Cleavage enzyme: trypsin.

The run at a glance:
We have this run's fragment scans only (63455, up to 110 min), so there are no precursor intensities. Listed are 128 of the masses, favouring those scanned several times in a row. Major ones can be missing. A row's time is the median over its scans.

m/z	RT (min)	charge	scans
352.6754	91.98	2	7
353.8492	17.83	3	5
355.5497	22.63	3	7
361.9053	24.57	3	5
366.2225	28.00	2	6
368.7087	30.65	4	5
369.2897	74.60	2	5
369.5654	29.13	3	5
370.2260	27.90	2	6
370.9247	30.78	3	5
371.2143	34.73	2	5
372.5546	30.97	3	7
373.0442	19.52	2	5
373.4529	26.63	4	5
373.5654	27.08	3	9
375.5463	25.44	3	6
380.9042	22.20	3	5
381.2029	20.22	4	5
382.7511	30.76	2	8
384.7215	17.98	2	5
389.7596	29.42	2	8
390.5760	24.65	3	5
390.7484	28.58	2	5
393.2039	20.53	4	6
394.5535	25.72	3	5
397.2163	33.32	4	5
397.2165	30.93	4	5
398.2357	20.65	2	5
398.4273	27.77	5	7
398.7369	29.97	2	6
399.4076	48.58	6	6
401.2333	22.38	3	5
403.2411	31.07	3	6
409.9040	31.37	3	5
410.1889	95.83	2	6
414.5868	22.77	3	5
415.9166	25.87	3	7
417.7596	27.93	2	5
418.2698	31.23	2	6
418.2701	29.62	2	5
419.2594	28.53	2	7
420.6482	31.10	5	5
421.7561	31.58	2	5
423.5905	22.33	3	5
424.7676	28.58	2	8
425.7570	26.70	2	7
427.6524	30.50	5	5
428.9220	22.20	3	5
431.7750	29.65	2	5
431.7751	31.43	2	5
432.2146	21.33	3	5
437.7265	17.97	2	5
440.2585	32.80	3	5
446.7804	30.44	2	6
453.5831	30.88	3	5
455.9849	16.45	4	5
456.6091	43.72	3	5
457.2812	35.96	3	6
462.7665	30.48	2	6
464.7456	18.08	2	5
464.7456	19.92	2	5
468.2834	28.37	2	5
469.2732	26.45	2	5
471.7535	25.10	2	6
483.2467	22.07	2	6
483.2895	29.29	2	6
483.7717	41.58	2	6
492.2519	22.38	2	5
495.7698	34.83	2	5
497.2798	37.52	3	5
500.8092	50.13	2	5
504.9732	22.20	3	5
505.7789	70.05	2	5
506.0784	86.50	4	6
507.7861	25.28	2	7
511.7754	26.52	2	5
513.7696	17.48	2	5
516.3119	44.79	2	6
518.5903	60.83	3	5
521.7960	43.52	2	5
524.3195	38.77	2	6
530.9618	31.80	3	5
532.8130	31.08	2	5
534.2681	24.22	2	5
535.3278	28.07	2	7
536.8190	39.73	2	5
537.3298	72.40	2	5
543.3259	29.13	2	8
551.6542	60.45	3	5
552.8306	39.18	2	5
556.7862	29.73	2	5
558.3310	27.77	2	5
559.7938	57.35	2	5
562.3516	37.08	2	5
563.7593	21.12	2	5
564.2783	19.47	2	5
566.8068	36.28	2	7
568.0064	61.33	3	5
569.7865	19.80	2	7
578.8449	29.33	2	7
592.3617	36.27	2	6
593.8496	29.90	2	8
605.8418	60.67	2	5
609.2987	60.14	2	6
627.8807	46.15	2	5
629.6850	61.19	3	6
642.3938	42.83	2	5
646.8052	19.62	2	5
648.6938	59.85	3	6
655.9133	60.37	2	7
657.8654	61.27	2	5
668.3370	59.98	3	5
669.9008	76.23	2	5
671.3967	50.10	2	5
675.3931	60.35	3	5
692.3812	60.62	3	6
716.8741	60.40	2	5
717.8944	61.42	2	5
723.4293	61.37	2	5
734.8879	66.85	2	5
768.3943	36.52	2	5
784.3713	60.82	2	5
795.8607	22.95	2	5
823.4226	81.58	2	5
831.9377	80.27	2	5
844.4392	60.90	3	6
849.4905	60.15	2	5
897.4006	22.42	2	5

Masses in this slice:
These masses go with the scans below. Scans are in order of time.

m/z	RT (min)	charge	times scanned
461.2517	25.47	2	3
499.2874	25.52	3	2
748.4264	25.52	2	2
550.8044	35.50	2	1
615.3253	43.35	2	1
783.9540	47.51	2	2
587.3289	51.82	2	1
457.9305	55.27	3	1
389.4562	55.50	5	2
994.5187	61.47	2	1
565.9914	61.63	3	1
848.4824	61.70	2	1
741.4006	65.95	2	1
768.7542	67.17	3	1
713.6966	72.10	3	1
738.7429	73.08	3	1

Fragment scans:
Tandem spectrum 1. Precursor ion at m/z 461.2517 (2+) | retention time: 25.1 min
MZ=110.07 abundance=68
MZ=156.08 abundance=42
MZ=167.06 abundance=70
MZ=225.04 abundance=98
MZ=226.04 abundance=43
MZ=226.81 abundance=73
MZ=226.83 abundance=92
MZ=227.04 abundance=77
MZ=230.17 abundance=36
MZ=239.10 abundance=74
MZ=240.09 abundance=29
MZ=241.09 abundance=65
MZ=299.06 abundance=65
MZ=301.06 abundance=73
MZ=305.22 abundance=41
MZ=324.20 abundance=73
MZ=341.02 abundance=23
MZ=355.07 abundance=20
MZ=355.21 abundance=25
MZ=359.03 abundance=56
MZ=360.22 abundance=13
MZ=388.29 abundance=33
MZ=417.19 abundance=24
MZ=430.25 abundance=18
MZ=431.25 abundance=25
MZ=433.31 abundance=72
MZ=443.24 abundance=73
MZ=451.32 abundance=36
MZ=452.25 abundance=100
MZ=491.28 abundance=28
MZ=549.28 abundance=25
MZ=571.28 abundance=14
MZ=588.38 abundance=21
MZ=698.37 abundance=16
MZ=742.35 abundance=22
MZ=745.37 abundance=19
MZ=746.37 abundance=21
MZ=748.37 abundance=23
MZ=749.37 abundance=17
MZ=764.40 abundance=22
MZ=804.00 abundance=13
Candidate: no confident match

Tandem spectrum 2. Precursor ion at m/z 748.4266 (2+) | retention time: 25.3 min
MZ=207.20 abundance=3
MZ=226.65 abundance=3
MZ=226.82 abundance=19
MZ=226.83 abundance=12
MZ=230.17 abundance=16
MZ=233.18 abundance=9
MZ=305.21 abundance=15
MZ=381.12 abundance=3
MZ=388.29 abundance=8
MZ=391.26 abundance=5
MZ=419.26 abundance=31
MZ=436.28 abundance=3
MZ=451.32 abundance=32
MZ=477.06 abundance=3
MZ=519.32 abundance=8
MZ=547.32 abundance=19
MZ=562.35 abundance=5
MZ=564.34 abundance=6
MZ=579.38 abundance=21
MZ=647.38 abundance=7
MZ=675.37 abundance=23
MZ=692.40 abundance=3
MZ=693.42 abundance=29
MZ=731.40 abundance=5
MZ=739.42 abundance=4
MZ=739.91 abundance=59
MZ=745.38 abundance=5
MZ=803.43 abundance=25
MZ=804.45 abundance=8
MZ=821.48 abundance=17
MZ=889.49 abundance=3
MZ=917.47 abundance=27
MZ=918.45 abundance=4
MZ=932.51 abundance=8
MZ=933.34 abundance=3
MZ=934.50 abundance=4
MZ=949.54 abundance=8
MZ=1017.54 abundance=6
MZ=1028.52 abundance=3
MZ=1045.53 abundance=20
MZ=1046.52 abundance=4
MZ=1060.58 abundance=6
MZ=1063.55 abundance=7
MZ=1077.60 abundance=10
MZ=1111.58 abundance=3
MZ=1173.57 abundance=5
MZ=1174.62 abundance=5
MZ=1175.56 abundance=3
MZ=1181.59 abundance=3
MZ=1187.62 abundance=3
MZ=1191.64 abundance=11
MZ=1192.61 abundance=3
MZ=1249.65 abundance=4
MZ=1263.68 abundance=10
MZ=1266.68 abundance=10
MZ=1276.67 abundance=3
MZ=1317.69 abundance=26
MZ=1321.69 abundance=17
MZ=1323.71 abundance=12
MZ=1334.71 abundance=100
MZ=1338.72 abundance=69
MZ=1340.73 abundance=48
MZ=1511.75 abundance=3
Candidate: [TMTpro]-NQQQNQK[TMTpro], very strong, 99%
Peak identities:
ion	m/z
intact tag	305.21
a1	391.26
b1	419.26
y1	451.32
a2	519.32
b2	547.32
y2-NH3	562.35
y2	579.38
a3	647.38
b3	675.37
y3	693.42
parent-H2O^2+	739.42
parent-NH3^2+	739.91
b4	803.43
y4-NH3	804.45
y4	821.48
a5	889.49
b5	917.47
y5-NH3	932.51
y5	949.54
a6	1017.54
b6	1045.53
y6-NH3	1060.58
y6	1077.60

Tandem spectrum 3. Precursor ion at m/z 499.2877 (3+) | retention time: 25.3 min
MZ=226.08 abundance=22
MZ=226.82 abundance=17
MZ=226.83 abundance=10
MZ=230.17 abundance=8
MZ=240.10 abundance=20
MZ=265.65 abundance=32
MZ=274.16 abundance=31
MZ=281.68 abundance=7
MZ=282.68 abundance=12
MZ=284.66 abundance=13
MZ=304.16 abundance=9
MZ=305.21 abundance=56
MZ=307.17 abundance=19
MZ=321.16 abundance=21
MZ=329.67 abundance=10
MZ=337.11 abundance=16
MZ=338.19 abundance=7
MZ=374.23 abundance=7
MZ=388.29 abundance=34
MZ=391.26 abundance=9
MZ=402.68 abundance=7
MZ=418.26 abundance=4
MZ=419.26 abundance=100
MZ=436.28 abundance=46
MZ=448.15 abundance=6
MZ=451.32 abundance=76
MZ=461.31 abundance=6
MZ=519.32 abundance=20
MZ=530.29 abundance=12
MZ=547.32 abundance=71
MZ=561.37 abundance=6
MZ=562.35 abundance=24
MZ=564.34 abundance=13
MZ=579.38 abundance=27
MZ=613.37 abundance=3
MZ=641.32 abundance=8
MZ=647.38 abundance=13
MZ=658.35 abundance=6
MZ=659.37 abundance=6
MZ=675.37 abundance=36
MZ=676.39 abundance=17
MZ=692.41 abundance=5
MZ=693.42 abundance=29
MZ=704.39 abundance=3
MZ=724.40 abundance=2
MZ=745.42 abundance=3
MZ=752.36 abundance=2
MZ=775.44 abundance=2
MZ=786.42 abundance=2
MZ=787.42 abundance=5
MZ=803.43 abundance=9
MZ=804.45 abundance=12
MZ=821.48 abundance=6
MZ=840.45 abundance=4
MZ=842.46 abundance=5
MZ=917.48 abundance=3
The same neutral mass as scan 2, at another charge and at about the same time. Shared peaks include that scan's b2, b3, b4, b5, y1, y2, y3 and y4.
Candidate: [TMTpro]-NQQQNQK[TMTpro], very strong, 99%
Peak identities:
ion	m/z
y2-NH3^2+	281.68
intact tag	305.21
a1	391.26
b1	419.26
y1	451.32
a2	519.32
b2-NH3	530.29
b2	547.32
y2-H2O	561.37
y2-NH3	562.35
y2	579.38
a3	647.38
b3-NH3	658.35
b3	675.37
y3-NH3	676.39
y3	693.42
a4	775.44
b4	803.43
y4-NH3	804.45
y4	821.48
b5	917.48

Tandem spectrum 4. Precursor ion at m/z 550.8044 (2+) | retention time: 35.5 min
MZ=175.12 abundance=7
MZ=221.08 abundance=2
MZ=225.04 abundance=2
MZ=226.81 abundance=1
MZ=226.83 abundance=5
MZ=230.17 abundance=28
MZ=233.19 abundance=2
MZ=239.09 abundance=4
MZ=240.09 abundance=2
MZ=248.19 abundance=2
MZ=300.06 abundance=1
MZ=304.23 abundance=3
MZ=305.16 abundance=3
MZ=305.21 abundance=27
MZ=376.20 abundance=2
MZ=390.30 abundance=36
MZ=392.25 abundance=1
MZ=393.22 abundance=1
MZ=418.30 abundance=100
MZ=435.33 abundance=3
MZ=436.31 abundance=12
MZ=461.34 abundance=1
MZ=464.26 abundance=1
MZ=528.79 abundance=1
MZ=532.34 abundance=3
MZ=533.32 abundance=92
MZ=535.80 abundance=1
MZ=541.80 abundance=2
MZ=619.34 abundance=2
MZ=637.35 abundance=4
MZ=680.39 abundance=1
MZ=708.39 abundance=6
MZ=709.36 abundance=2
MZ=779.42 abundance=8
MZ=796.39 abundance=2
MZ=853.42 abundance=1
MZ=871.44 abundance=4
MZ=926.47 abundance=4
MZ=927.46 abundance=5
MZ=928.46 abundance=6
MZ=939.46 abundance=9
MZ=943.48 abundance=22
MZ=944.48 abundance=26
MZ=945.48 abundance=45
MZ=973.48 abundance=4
Candidate: [TMTpro]-SGTSAAFR, strong, 90%
Peak identities:
ion	m/z
y1	175.12
y2-NH3	305.16
intact tag	305.21
y3-NH3	376.20
b1	392.25
y3	393.22
y4	464.26
parent-H2O^2+	541.80
b4-H2O	619.34
b4	637.35
a5	680.39
b5	708.39
y7	709.36
b6	779.42

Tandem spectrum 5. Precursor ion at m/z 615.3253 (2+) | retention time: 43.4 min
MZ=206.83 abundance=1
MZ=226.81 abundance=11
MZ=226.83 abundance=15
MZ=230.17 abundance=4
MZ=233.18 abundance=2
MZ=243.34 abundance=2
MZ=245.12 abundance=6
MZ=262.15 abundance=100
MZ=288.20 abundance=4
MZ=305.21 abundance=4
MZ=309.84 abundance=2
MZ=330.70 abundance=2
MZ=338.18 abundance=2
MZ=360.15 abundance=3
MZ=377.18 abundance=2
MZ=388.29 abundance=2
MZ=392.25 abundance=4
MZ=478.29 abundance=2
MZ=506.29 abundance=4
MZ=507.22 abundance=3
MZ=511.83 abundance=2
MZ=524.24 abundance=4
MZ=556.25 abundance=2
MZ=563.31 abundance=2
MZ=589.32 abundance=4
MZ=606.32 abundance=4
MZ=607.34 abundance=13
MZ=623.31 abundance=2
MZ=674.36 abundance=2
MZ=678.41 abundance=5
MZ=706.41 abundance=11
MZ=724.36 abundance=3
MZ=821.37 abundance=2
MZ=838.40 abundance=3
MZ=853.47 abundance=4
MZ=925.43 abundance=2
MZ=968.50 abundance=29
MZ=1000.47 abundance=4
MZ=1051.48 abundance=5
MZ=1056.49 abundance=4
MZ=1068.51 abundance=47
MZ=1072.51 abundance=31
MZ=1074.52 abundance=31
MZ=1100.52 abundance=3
Candidate: [TMTpro]-SNTVFDSR, very strong, 99%
Peak identities:
ion	m/z
y2-NH3	245.12
y2	262.15
intact tag	305.21
y3-NH3	360.15
y3	377.18
b1	392.25
a2	478.29
b2	506.29
y4-NH3	507.22
y4	524.24
b3-H2O	589.32
parent-H2O^2+	606.32
b3	607.34
y5	623.31
a4	678.41
b4	706.41
y6	724.36
y7-NH3	821.37
y7	838.40
b5	853.47
b6	968.50

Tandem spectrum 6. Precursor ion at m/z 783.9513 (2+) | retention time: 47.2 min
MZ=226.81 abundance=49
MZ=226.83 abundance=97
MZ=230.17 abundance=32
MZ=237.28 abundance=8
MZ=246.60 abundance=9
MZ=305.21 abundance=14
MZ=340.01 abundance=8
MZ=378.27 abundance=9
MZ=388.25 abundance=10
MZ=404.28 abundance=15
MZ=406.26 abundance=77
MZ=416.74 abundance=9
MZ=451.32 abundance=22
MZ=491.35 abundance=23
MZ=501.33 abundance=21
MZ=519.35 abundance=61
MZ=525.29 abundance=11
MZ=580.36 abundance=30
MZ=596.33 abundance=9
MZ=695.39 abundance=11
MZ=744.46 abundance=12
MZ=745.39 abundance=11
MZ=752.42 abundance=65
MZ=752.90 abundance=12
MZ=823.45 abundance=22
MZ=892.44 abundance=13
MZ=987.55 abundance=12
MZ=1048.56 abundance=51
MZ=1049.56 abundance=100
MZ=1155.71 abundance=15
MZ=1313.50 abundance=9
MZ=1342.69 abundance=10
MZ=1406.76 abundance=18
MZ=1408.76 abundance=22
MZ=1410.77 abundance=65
Candidate: [TMTpro]-TIPQAGDEK[TMTpro], very strong, 99%
Peak identities:
ion	m/z
intact tag	305.21
a1	378.27
b1	406.26
y1	451.32
a2	491.35
b2-H2O	501.33
b2	519.35
y2	580.36
y3	695.39
b4	744.46
y4	752.42
y5	823.45
b7	987.55
y7	1048.56

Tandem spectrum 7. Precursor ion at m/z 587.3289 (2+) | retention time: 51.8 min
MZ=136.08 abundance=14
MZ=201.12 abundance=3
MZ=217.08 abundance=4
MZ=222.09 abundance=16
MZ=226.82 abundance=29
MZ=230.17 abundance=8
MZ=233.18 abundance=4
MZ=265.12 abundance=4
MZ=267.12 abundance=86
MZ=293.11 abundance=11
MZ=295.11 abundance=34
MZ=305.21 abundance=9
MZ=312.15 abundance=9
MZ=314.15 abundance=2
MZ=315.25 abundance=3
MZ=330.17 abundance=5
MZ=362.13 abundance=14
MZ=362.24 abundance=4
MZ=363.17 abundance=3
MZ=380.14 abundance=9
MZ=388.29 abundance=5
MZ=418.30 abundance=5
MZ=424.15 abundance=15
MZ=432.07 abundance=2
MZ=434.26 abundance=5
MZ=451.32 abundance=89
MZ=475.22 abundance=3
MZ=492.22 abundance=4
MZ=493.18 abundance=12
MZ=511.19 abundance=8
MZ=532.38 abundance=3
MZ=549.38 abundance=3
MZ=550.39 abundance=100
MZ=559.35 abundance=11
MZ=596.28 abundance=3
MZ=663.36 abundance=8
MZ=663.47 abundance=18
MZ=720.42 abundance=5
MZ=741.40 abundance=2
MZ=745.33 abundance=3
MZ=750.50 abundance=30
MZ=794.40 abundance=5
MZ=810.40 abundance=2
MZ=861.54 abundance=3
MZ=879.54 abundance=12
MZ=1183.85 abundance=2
Candidate: MYESIVK[TMTpro], very strong, 98%
Peak identities:
ion	m/z
Y immonium	136.08
SI internal	201.12
ES internal	217.08
YE-CO internal	265.12
a2	267.12
YE internal	293.11
b2	295.11
intact tag	305.21
ESI-H2O internal	312.15
ESI internal	330.17
YES-H2O internal	362.13
YES internal	380.14
b3	424.15
y1	451.32
b4-H2O	493.18
b4	511.19
y2	550.39
y3	663.47
y4	750.50
y5-H2O	861.54
y5	879.54

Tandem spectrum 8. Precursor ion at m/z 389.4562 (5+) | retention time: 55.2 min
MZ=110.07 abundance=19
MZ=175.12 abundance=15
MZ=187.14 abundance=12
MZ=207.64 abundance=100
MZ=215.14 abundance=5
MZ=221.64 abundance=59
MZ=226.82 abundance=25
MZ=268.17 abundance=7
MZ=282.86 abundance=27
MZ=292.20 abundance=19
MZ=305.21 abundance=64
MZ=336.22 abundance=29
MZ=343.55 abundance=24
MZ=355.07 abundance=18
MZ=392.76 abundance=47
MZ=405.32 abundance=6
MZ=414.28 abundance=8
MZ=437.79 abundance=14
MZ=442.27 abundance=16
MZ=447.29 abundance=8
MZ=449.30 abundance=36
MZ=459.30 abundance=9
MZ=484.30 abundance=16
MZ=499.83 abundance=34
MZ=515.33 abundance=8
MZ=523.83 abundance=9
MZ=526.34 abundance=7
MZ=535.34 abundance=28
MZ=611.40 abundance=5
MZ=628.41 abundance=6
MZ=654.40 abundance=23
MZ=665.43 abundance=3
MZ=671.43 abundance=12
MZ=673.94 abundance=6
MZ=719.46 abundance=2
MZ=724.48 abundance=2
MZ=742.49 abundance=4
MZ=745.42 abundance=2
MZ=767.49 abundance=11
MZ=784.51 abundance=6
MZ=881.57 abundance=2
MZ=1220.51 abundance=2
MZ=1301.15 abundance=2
Candidate: [TMTpro]-HK[TMTpro]ATLLGLGLRR, very strong, 99%
Peak identities:
ion	m/z
H immonium	110.07
y1	175.12
TL-CO internal	187.14
TL internal	215.14
b1^2+	221.64
b2^3+	292.20
intact tag	305.21
y6^2+	336.22
y7^2+	392.76
a1	414.28
b2^2+	437.79
b1	442.27
y8^2+	449.30
y4-NH3	484.30
y9^2+	499.83
b4^2+	523.83
y10-H2O^2+	526.34
y10^2+	535.34
y6-NH3	654.40
b7^2+	665.43
y6	671.43
y11-H2O^2+	742.49
y7-NH3	767.49
y7	784.51

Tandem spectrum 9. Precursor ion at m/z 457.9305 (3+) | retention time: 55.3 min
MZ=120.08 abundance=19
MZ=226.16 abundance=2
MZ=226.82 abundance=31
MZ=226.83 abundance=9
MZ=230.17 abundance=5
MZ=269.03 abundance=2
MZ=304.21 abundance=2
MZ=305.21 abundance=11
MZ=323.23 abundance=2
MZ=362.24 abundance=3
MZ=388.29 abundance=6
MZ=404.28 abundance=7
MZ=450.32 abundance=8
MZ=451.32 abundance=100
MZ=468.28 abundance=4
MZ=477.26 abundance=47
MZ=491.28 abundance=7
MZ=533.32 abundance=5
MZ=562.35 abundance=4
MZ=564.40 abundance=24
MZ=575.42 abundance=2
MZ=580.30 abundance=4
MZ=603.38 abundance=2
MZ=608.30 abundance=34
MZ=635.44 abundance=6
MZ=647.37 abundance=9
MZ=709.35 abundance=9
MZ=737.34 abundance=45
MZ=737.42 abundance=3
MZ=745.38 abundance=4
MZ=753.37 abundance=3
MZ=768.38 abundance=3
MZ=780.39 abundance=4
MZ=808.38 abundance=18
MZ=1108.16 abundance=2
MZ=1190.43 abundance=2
Candidate: [TMTpro]-GDMEALK[TMTpro], very strong, 99%
Peak identities:
ion	m/z
y1^2+	226.16
intact tag	305.21
b1	362.24
y1	451.32
b2	477.26
y2	564.40
a3	580.30
b3	608.30
y3	635.44
a4	709.35
b4	737.34
a5	780.39
b5	808.38

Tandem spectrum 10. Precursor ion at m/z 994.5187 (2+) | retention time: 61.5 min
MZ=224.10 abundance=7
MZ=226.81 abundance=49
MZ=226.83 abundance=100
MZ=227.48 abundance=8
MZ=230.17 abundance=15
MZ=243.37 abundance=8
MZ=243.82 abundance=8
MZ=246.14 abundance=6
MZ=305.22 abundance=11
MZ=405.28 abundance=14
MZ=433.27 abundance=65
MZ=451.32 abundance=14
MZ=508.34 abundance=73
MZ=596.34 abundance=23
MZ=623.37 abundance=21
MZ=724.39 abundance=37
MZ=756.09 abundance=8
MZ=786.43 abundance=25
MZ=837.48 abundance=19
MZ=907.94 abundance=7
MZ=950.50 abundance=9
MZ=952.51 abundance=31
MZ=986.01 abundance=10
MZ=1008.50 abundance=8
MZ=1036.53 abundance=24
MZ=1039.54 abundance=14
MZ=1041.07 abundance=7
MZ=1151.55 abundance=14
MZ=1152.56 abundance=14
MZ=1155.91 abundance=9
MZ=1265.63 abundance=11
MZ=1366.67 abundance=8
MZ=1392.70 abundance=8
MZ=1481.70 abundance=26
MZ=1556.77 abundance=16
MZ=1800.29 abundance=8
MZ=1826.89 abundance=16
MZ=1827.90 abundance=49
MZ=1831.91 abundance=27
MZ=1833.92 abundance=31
Candidate: [TMTpro]-QYQLDSYYDGK[TMTpro], very strong, 99%
Peak identities:
ion	m/z
intact tag	305.22
a1	405.28
b1	433.27
y1	451.32
y2	508.34
b2	596.34
y3	623.37
b3	724.39
y4	786.43
b4	837.48
b5	952.51
y6	1036.53
b6	1039.54
y7	1151.55
y7 M+1	1152.56
y9	1392.70

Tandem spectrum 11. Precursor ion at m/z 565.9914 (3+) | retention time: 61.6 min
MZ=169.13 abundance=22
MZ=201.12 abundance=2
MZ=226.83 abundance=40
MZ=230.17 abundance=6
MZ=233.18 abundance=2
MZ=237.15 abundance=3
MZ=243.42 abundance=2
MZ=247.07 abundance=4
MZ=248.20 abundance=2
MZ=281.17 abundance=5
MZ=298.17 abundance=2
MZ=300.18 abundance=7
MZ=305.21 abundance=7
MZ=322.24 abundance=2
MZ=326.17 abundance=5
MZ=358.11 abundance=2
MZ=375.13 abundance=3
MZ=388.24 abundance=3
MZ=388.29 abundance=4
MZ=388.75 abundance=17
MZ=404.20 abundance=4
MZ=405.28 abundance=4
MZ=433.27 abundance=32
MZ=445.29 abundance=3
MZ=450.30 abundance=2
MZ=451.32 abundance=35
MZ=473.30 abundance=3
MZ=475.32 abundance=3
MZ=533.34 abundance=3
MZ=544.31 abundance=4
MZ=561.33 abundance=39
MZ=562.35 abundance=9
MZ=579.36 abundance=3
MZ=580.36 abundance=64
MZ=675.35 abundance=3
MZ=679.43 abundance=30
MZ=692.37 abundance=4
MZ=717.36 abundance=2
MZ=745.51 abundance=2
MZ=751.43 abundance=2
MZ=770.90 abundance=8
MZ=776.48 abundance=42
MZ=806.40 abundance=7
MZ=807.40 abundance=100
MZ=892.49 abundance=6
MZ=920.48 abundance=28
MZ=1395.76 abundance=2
Candidate: [TMTpro]-QQMDLPVEK[TMTpro], very strong, 99%
Peak identities:
ion	m/z
MD internal	247.07
intact tag	305.21
DLP internal	326.17
QMD internal	375.13
y4^2+	388.75
a1	405.28
b1	433.27
y5^2+	445.29
y1	451.32
a2	533.34
b2-NH3	544.31
b2	561.33
y2-H2O	562.35
y2	580.36
b3-NH3	675.35
y3	679.43
b3	692.37
y4	776.48
b4	807.40
a5	892.49
b5	920.48

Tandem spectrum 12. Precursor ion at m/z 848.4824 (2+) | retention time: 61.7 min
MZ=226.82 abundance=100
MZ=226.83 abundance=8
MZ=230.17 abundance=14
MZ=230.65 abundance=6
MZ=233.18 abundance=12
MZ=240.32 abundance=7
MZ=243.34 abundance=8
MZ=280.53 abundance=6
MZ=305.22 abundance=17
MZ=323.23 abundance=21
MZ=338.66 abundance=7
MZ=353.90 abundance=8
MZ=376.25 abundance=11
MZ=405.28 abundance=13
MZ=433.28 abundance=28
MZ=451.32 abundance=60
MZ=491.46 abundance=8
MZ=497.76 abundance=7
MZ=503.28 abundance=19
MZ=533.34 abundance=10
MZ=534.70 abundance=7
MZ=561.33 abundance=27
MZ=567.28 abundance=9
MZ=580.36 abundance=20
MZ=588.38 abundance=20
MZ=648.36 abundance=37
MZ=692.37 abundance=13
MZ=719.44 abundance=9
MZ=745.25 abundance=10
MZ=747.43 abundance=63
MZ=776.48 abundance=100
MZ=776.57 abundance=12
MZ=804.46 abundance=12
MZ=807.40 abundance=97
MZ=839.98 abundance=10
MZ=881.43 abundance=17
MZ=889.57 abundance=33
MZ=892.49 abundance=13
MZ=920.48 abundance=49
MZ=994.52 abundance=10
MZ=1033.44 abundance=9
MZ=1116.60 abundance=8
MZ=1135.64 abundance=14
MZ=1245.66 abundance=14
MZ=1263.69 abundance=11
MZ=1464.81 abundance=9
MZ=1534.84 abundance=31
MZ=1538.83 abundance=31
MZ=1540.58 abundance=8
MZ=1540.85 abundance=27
The same neutral mass as scan 11, at another charge and at about the same time. The peaks in common include scan 11's b1, b2, b3, b4, b5, y1, y2 and y4.
Candidate: [TMTpro]-QQMDLPVEK[TMTpro], very strong, 99%
Peak identities:
ion	m/z
intact tag	305.22
a1	405.28
b1	433.28
y1	451.32
a2	533.34
b2	561.33
y2	580.36
b3	692.37
y4	776.48
b4	807.40
parent-NH3^2+	839.98
y5	889.57
a5	892.49
b5	920.48
b7	1116.60
y7	1135.64
y8	1263.69

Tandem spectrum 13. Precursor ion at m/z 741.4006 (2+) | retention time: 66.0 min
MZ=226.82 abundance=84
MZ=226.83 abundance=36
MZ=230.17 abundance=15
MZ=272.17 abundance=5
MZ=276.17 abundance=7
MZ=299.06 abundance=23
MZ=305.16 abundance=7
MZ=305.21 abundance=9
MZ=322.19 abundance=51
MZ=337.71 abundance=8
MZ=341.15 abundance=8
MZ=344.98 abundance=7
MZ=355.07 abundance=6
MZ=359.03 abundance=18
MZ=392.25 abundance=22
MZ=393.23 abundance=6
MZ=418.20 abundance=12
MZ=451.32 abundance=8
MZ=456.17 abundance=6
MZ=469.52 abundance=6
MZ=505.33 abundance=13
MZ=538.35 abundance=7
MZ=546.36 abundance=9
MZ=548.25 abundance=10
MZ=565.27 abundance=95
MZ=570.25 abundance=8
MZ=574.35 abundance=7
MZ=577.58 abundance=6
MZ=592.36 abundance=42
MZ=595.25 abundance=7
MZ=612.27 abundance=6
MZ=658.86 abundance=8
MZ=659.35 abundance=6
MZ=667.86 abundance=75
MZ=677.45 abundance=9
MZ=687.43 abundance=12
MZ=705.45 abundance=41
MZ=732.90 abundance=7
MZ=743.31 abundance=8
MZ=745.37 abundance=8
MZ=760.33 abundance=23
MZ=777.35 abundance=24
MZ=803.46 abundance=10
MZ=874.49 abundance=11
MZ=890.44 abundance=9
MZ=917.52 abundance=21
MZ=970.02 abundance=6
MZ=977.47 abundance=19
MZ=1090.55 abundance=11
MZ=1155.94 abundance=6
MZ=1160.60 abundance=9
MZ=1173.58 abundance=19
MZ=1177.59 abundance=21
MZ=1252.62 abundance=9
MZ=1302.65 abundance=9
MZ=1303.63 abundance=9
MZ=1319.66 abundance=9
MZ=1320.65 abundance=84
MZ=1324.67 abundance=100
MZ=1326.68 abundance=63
Candidate: [TMTpro]-SISIPDQDRF, very strong, 99%
Peak identities:
ion	m/z
y2-NH3	305.16
intact tag	305.21
y2	322.19
PDQ internal	341.15
b1	392.25
PDQD internal	456.17
b2	505.33
y4-NH3	548.25
y4	565.27
b3-H2O	574.35
b3	592.36
PDQDR internal	612.27
b9^2+	658.86
a4	677.45
b4-H2O	687.43
b4	705.45
y6-NH3	760.33
y6	777.35
y7	890.44
b6	917.52
y8	977.47
y9	1090.55
b8	1160.60

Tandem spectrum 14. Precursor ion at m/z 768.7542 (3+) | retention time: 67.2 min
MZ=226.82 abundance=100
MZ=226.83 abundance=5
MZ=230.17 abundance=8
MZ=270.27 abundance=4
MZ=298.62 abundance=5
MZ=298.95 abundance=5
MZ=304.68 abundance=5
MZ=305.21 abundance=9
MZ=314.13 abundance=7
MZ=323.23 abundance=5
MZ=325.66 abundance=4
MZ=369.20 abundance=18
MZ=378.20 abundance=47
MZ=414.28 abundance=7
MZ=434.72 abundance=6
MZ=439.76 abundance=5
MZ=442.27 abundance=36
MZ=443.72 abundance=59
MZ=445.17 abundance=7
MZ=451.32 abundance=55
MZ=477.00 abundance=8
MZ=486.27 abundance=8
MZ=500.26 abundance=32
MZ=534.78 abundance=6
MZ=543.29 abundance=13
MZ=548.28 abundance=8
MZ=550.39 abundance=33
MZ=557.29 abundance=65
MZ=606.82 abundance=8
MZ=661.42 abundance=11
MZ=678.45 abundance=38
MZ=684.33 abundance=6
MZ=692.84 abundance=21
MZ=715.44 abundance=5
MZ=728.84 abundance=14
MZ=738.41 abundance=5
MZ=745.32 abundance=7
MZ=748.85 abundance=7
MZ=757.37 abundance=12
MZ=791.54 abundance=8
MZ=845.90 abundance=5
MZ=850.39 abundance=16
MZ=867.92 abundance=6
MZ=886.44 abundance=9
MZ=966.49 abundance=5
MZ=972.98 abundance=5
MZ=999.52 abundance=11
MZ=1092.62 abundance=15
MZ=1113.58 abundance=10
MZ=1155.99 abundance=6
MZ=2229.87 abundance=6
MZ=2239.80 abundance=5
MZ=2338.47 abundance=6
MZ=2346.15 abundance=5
Candidate: [TMTpro]-HPSEMLNVGDEIQVK[TMTpro], very strong, 99%
Peak identities:
ion	m/z
b3-H2O^2+	304.68
intact tag	305.21
PSE internal	314.13
b4-H2O^2+	369.20
b4^2+	378.20
a1	414.28
b5-H2O^2+	434.72
b1	442.27
b5^2+	443.72
PSEM internal	445.17
y1	451.32
b6^2+	500.26
b7-H2O^2+	548.28
y2	550.39
b7^2+	557.29
b8^2+	606.82
y3-NH3	661.42
y3	678.45
b10-NH3^2+	684.33
b10^2+	692.84
b11-NH3^2+	748.85
b11^2+	757.37
y4	791.54
b5	886.44
b6	999.52
y7	1092.62
b7	1113.58

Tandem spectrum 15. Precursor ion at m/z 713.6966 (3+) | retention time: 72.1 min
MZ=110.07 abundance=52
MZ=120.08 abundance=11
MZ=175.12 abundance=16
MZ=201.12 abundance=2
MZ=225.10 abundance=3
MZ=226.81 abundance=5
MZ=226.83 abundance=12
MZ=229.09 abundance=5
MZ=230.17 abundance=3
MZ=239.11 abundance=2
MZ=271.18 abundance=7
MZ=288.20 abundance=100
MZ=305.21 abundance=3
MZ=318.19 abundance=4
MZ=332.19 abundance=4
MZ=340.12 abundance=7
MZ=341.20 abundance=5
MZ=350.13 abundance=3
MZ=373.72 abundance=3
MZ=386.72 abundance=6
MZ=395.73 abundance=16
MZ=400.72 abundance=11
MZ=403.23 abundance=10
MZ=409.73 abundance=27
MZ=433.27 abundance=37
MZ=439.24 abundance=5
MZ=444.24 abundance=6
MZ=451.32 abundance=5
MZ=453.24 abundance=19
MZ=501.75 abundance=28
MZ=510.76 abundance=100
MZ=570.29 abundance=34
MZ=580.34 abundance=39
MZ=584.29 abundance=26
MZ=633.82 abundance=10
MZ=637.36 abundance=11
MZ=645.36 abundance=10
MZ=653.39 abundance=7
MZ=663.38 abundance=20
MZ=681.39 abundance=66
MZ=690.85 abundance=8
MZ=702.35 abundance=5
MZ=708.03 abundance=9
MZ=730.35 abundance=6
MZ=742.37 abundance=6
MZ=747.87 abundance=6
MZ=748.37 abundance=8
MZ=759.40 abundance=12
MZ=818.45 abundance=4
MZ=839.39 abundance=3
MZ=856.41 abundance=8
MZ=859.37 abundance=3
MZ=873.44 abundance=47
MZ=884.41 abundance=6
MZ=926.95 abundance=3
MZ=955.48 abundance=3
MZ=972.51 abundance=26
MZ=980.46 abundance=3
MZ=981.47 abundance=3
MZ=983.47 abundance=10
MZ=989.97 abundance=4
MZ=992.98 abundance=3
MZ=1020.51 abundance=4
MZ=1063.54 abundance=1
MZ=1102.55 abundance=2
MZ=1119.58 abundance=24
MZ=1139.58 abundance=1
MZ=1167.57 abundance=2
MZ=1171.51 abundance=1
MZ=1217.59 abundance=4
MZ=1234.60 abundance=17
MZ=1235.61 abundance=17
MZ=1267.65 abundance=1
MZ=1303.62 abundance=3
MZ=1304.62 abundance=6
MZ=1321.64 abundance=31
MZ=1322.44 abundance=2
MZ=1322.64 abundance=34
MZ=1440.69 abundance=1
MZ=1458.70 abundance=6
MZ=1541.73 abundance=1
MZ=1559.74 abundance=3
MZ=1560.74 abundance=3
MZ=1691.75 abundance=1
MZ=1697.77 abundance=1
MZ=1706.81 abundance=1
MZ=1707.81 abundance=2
Candidate: [TMTpro]-QFTHSDFVNNLEDLR, very strong, 99%
Peak identities:
ion	m/z
H immonium	110.07
F immonium	120.08
y1	175.12
HS internal	225.10
NN internal	229.09
TH internal	239.11
y2-NH3	271.18
y2	288.20
intact tag	305.21
HSD internal	340.12
SDF internal	350.13
b4-H2O^2+	400.72
y3	403.23
b4^2+	409.73
b1	433.27
b5-H2O^2+	444.24
b5^2+	453.24
b6-H2O^2+	501.75
b6^2+	510.76
b2	580.34
b7^2+	584.29
b8^2+	633.82
y5	645.36
a3	653.39
b3-H2O	663.38
b3	681.39
b9^2+	690.85
parent-NH3^3+	708.03
y6-NH3	742.37
b10^2+	747.87
b10^2+ M+1	748.37
y6	759.40
b4	818.45
y7-NH3	856.41
y7	873.44
y8-NH3	955.48
y8	972.51
b6	1020.51
y9-NH3	1102.55
y9	1119.58
a7	1139.58
b7	1167.57
y10-NH3	1217.59
y10	1234.60
y10 M+1	1235.61
y11-H2O	1303.62
y11-NH3	1304.62
y11	1321.64
y11 M+1	1322.64
y12-H2O	1440.69
y12	1458.70
y13-H2O	1541.73
y13	1559.74
y13 M+1	1560.74
y14	1706.81
y14 M+1	1707.81

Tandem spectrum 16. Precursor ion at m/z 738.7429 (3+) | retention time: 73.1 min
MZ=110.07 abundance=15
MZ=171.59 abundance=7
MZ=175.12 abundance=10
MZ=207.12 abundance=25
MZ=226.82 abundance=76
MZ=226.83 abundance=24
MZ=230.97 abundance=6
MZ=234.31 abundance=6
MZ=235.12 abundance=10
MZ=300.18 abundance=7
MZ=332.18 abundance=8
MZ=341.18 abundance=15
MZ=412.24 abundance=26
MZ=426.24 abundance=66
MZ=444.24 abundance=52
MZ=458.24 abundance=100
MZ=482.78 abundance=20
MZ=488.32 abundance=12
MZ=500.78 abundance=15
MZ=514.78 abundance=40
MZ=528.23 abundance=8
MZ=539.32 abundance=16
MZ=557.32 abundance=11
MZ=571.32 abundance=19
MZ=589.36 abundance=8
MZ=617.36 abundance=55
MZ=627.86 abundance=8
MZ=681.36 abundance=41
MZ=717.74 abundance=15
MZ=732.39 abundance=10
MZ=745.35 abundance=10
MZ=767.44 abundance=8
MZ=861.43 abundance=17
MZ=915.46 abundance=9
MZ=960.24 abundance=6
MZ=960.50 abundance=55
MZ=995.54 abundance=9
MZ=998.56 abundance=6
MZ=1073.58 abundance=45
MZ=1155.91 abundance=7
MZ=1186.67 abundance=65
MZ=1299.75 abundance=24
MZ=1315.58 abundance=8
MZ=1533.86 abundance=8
Candidate: [TMTpro]-M[Oxidation]QTPHILIVEDELVTR, very strong, 99%
Peak identities:
ion	m/z
H immonium	110.07
y1	175.12
PH-CO internal	207.12
PH internal	235.12
y5-H2O^2+	300.18
b5^2+	458.24
y4	488.32
b6^2+	514.78
b7^2+	571.32
y5	617.36
b8^2+	627.86
b3	681.36
y6	732.39
y13^2+	767.44
y7	861.43
y8	960.50
y9	1073.58
y10	1186.67
y11	1299.75
y13	1533.86

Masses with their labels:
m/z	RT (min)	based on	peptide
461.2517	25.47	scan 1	unknown
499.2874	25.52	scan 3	[TMTpro]-NQQQNQK[TMTpro]
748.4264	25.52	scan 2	[TMTpro]-NQQQNQK[TMTpro]
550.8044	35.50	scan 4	[TMTpro]-SGTSAAFR
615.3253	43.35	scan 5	[TMTpro]-SNTVFDSR
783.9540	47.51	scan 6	[TMTpro]-TIPQAGDEK[TMTpro]
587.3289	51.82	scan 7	MYESIVK[TMTpro]
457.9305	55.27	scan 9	[TMTpro]-GDMEALK[TMTpro]
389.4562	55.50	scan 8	[TMTpro]-HK[TMTpro]ATLLGLGLRR
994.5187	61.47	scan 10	[TMTpro]-QYQLDSYYDGK[TMTpro]
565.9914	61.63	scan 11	[TMTpro]-QQMDLPVEK[TMTpro]
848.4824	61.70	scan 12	[TMTpro]-QQMDLPVEK[TMTpro]
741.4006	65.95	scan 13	[TMTpro]-SISIPDQDRF
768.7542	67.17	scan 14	[TMTpro]-HPSEMLNVGDEIQVK[TMTpro]
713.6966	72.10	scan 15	[TMTpro]-QFTHSDFVNNLEDLR
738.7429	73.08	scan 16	[TMTpro]-M[Oxidation]QTPHILIVEDELVTR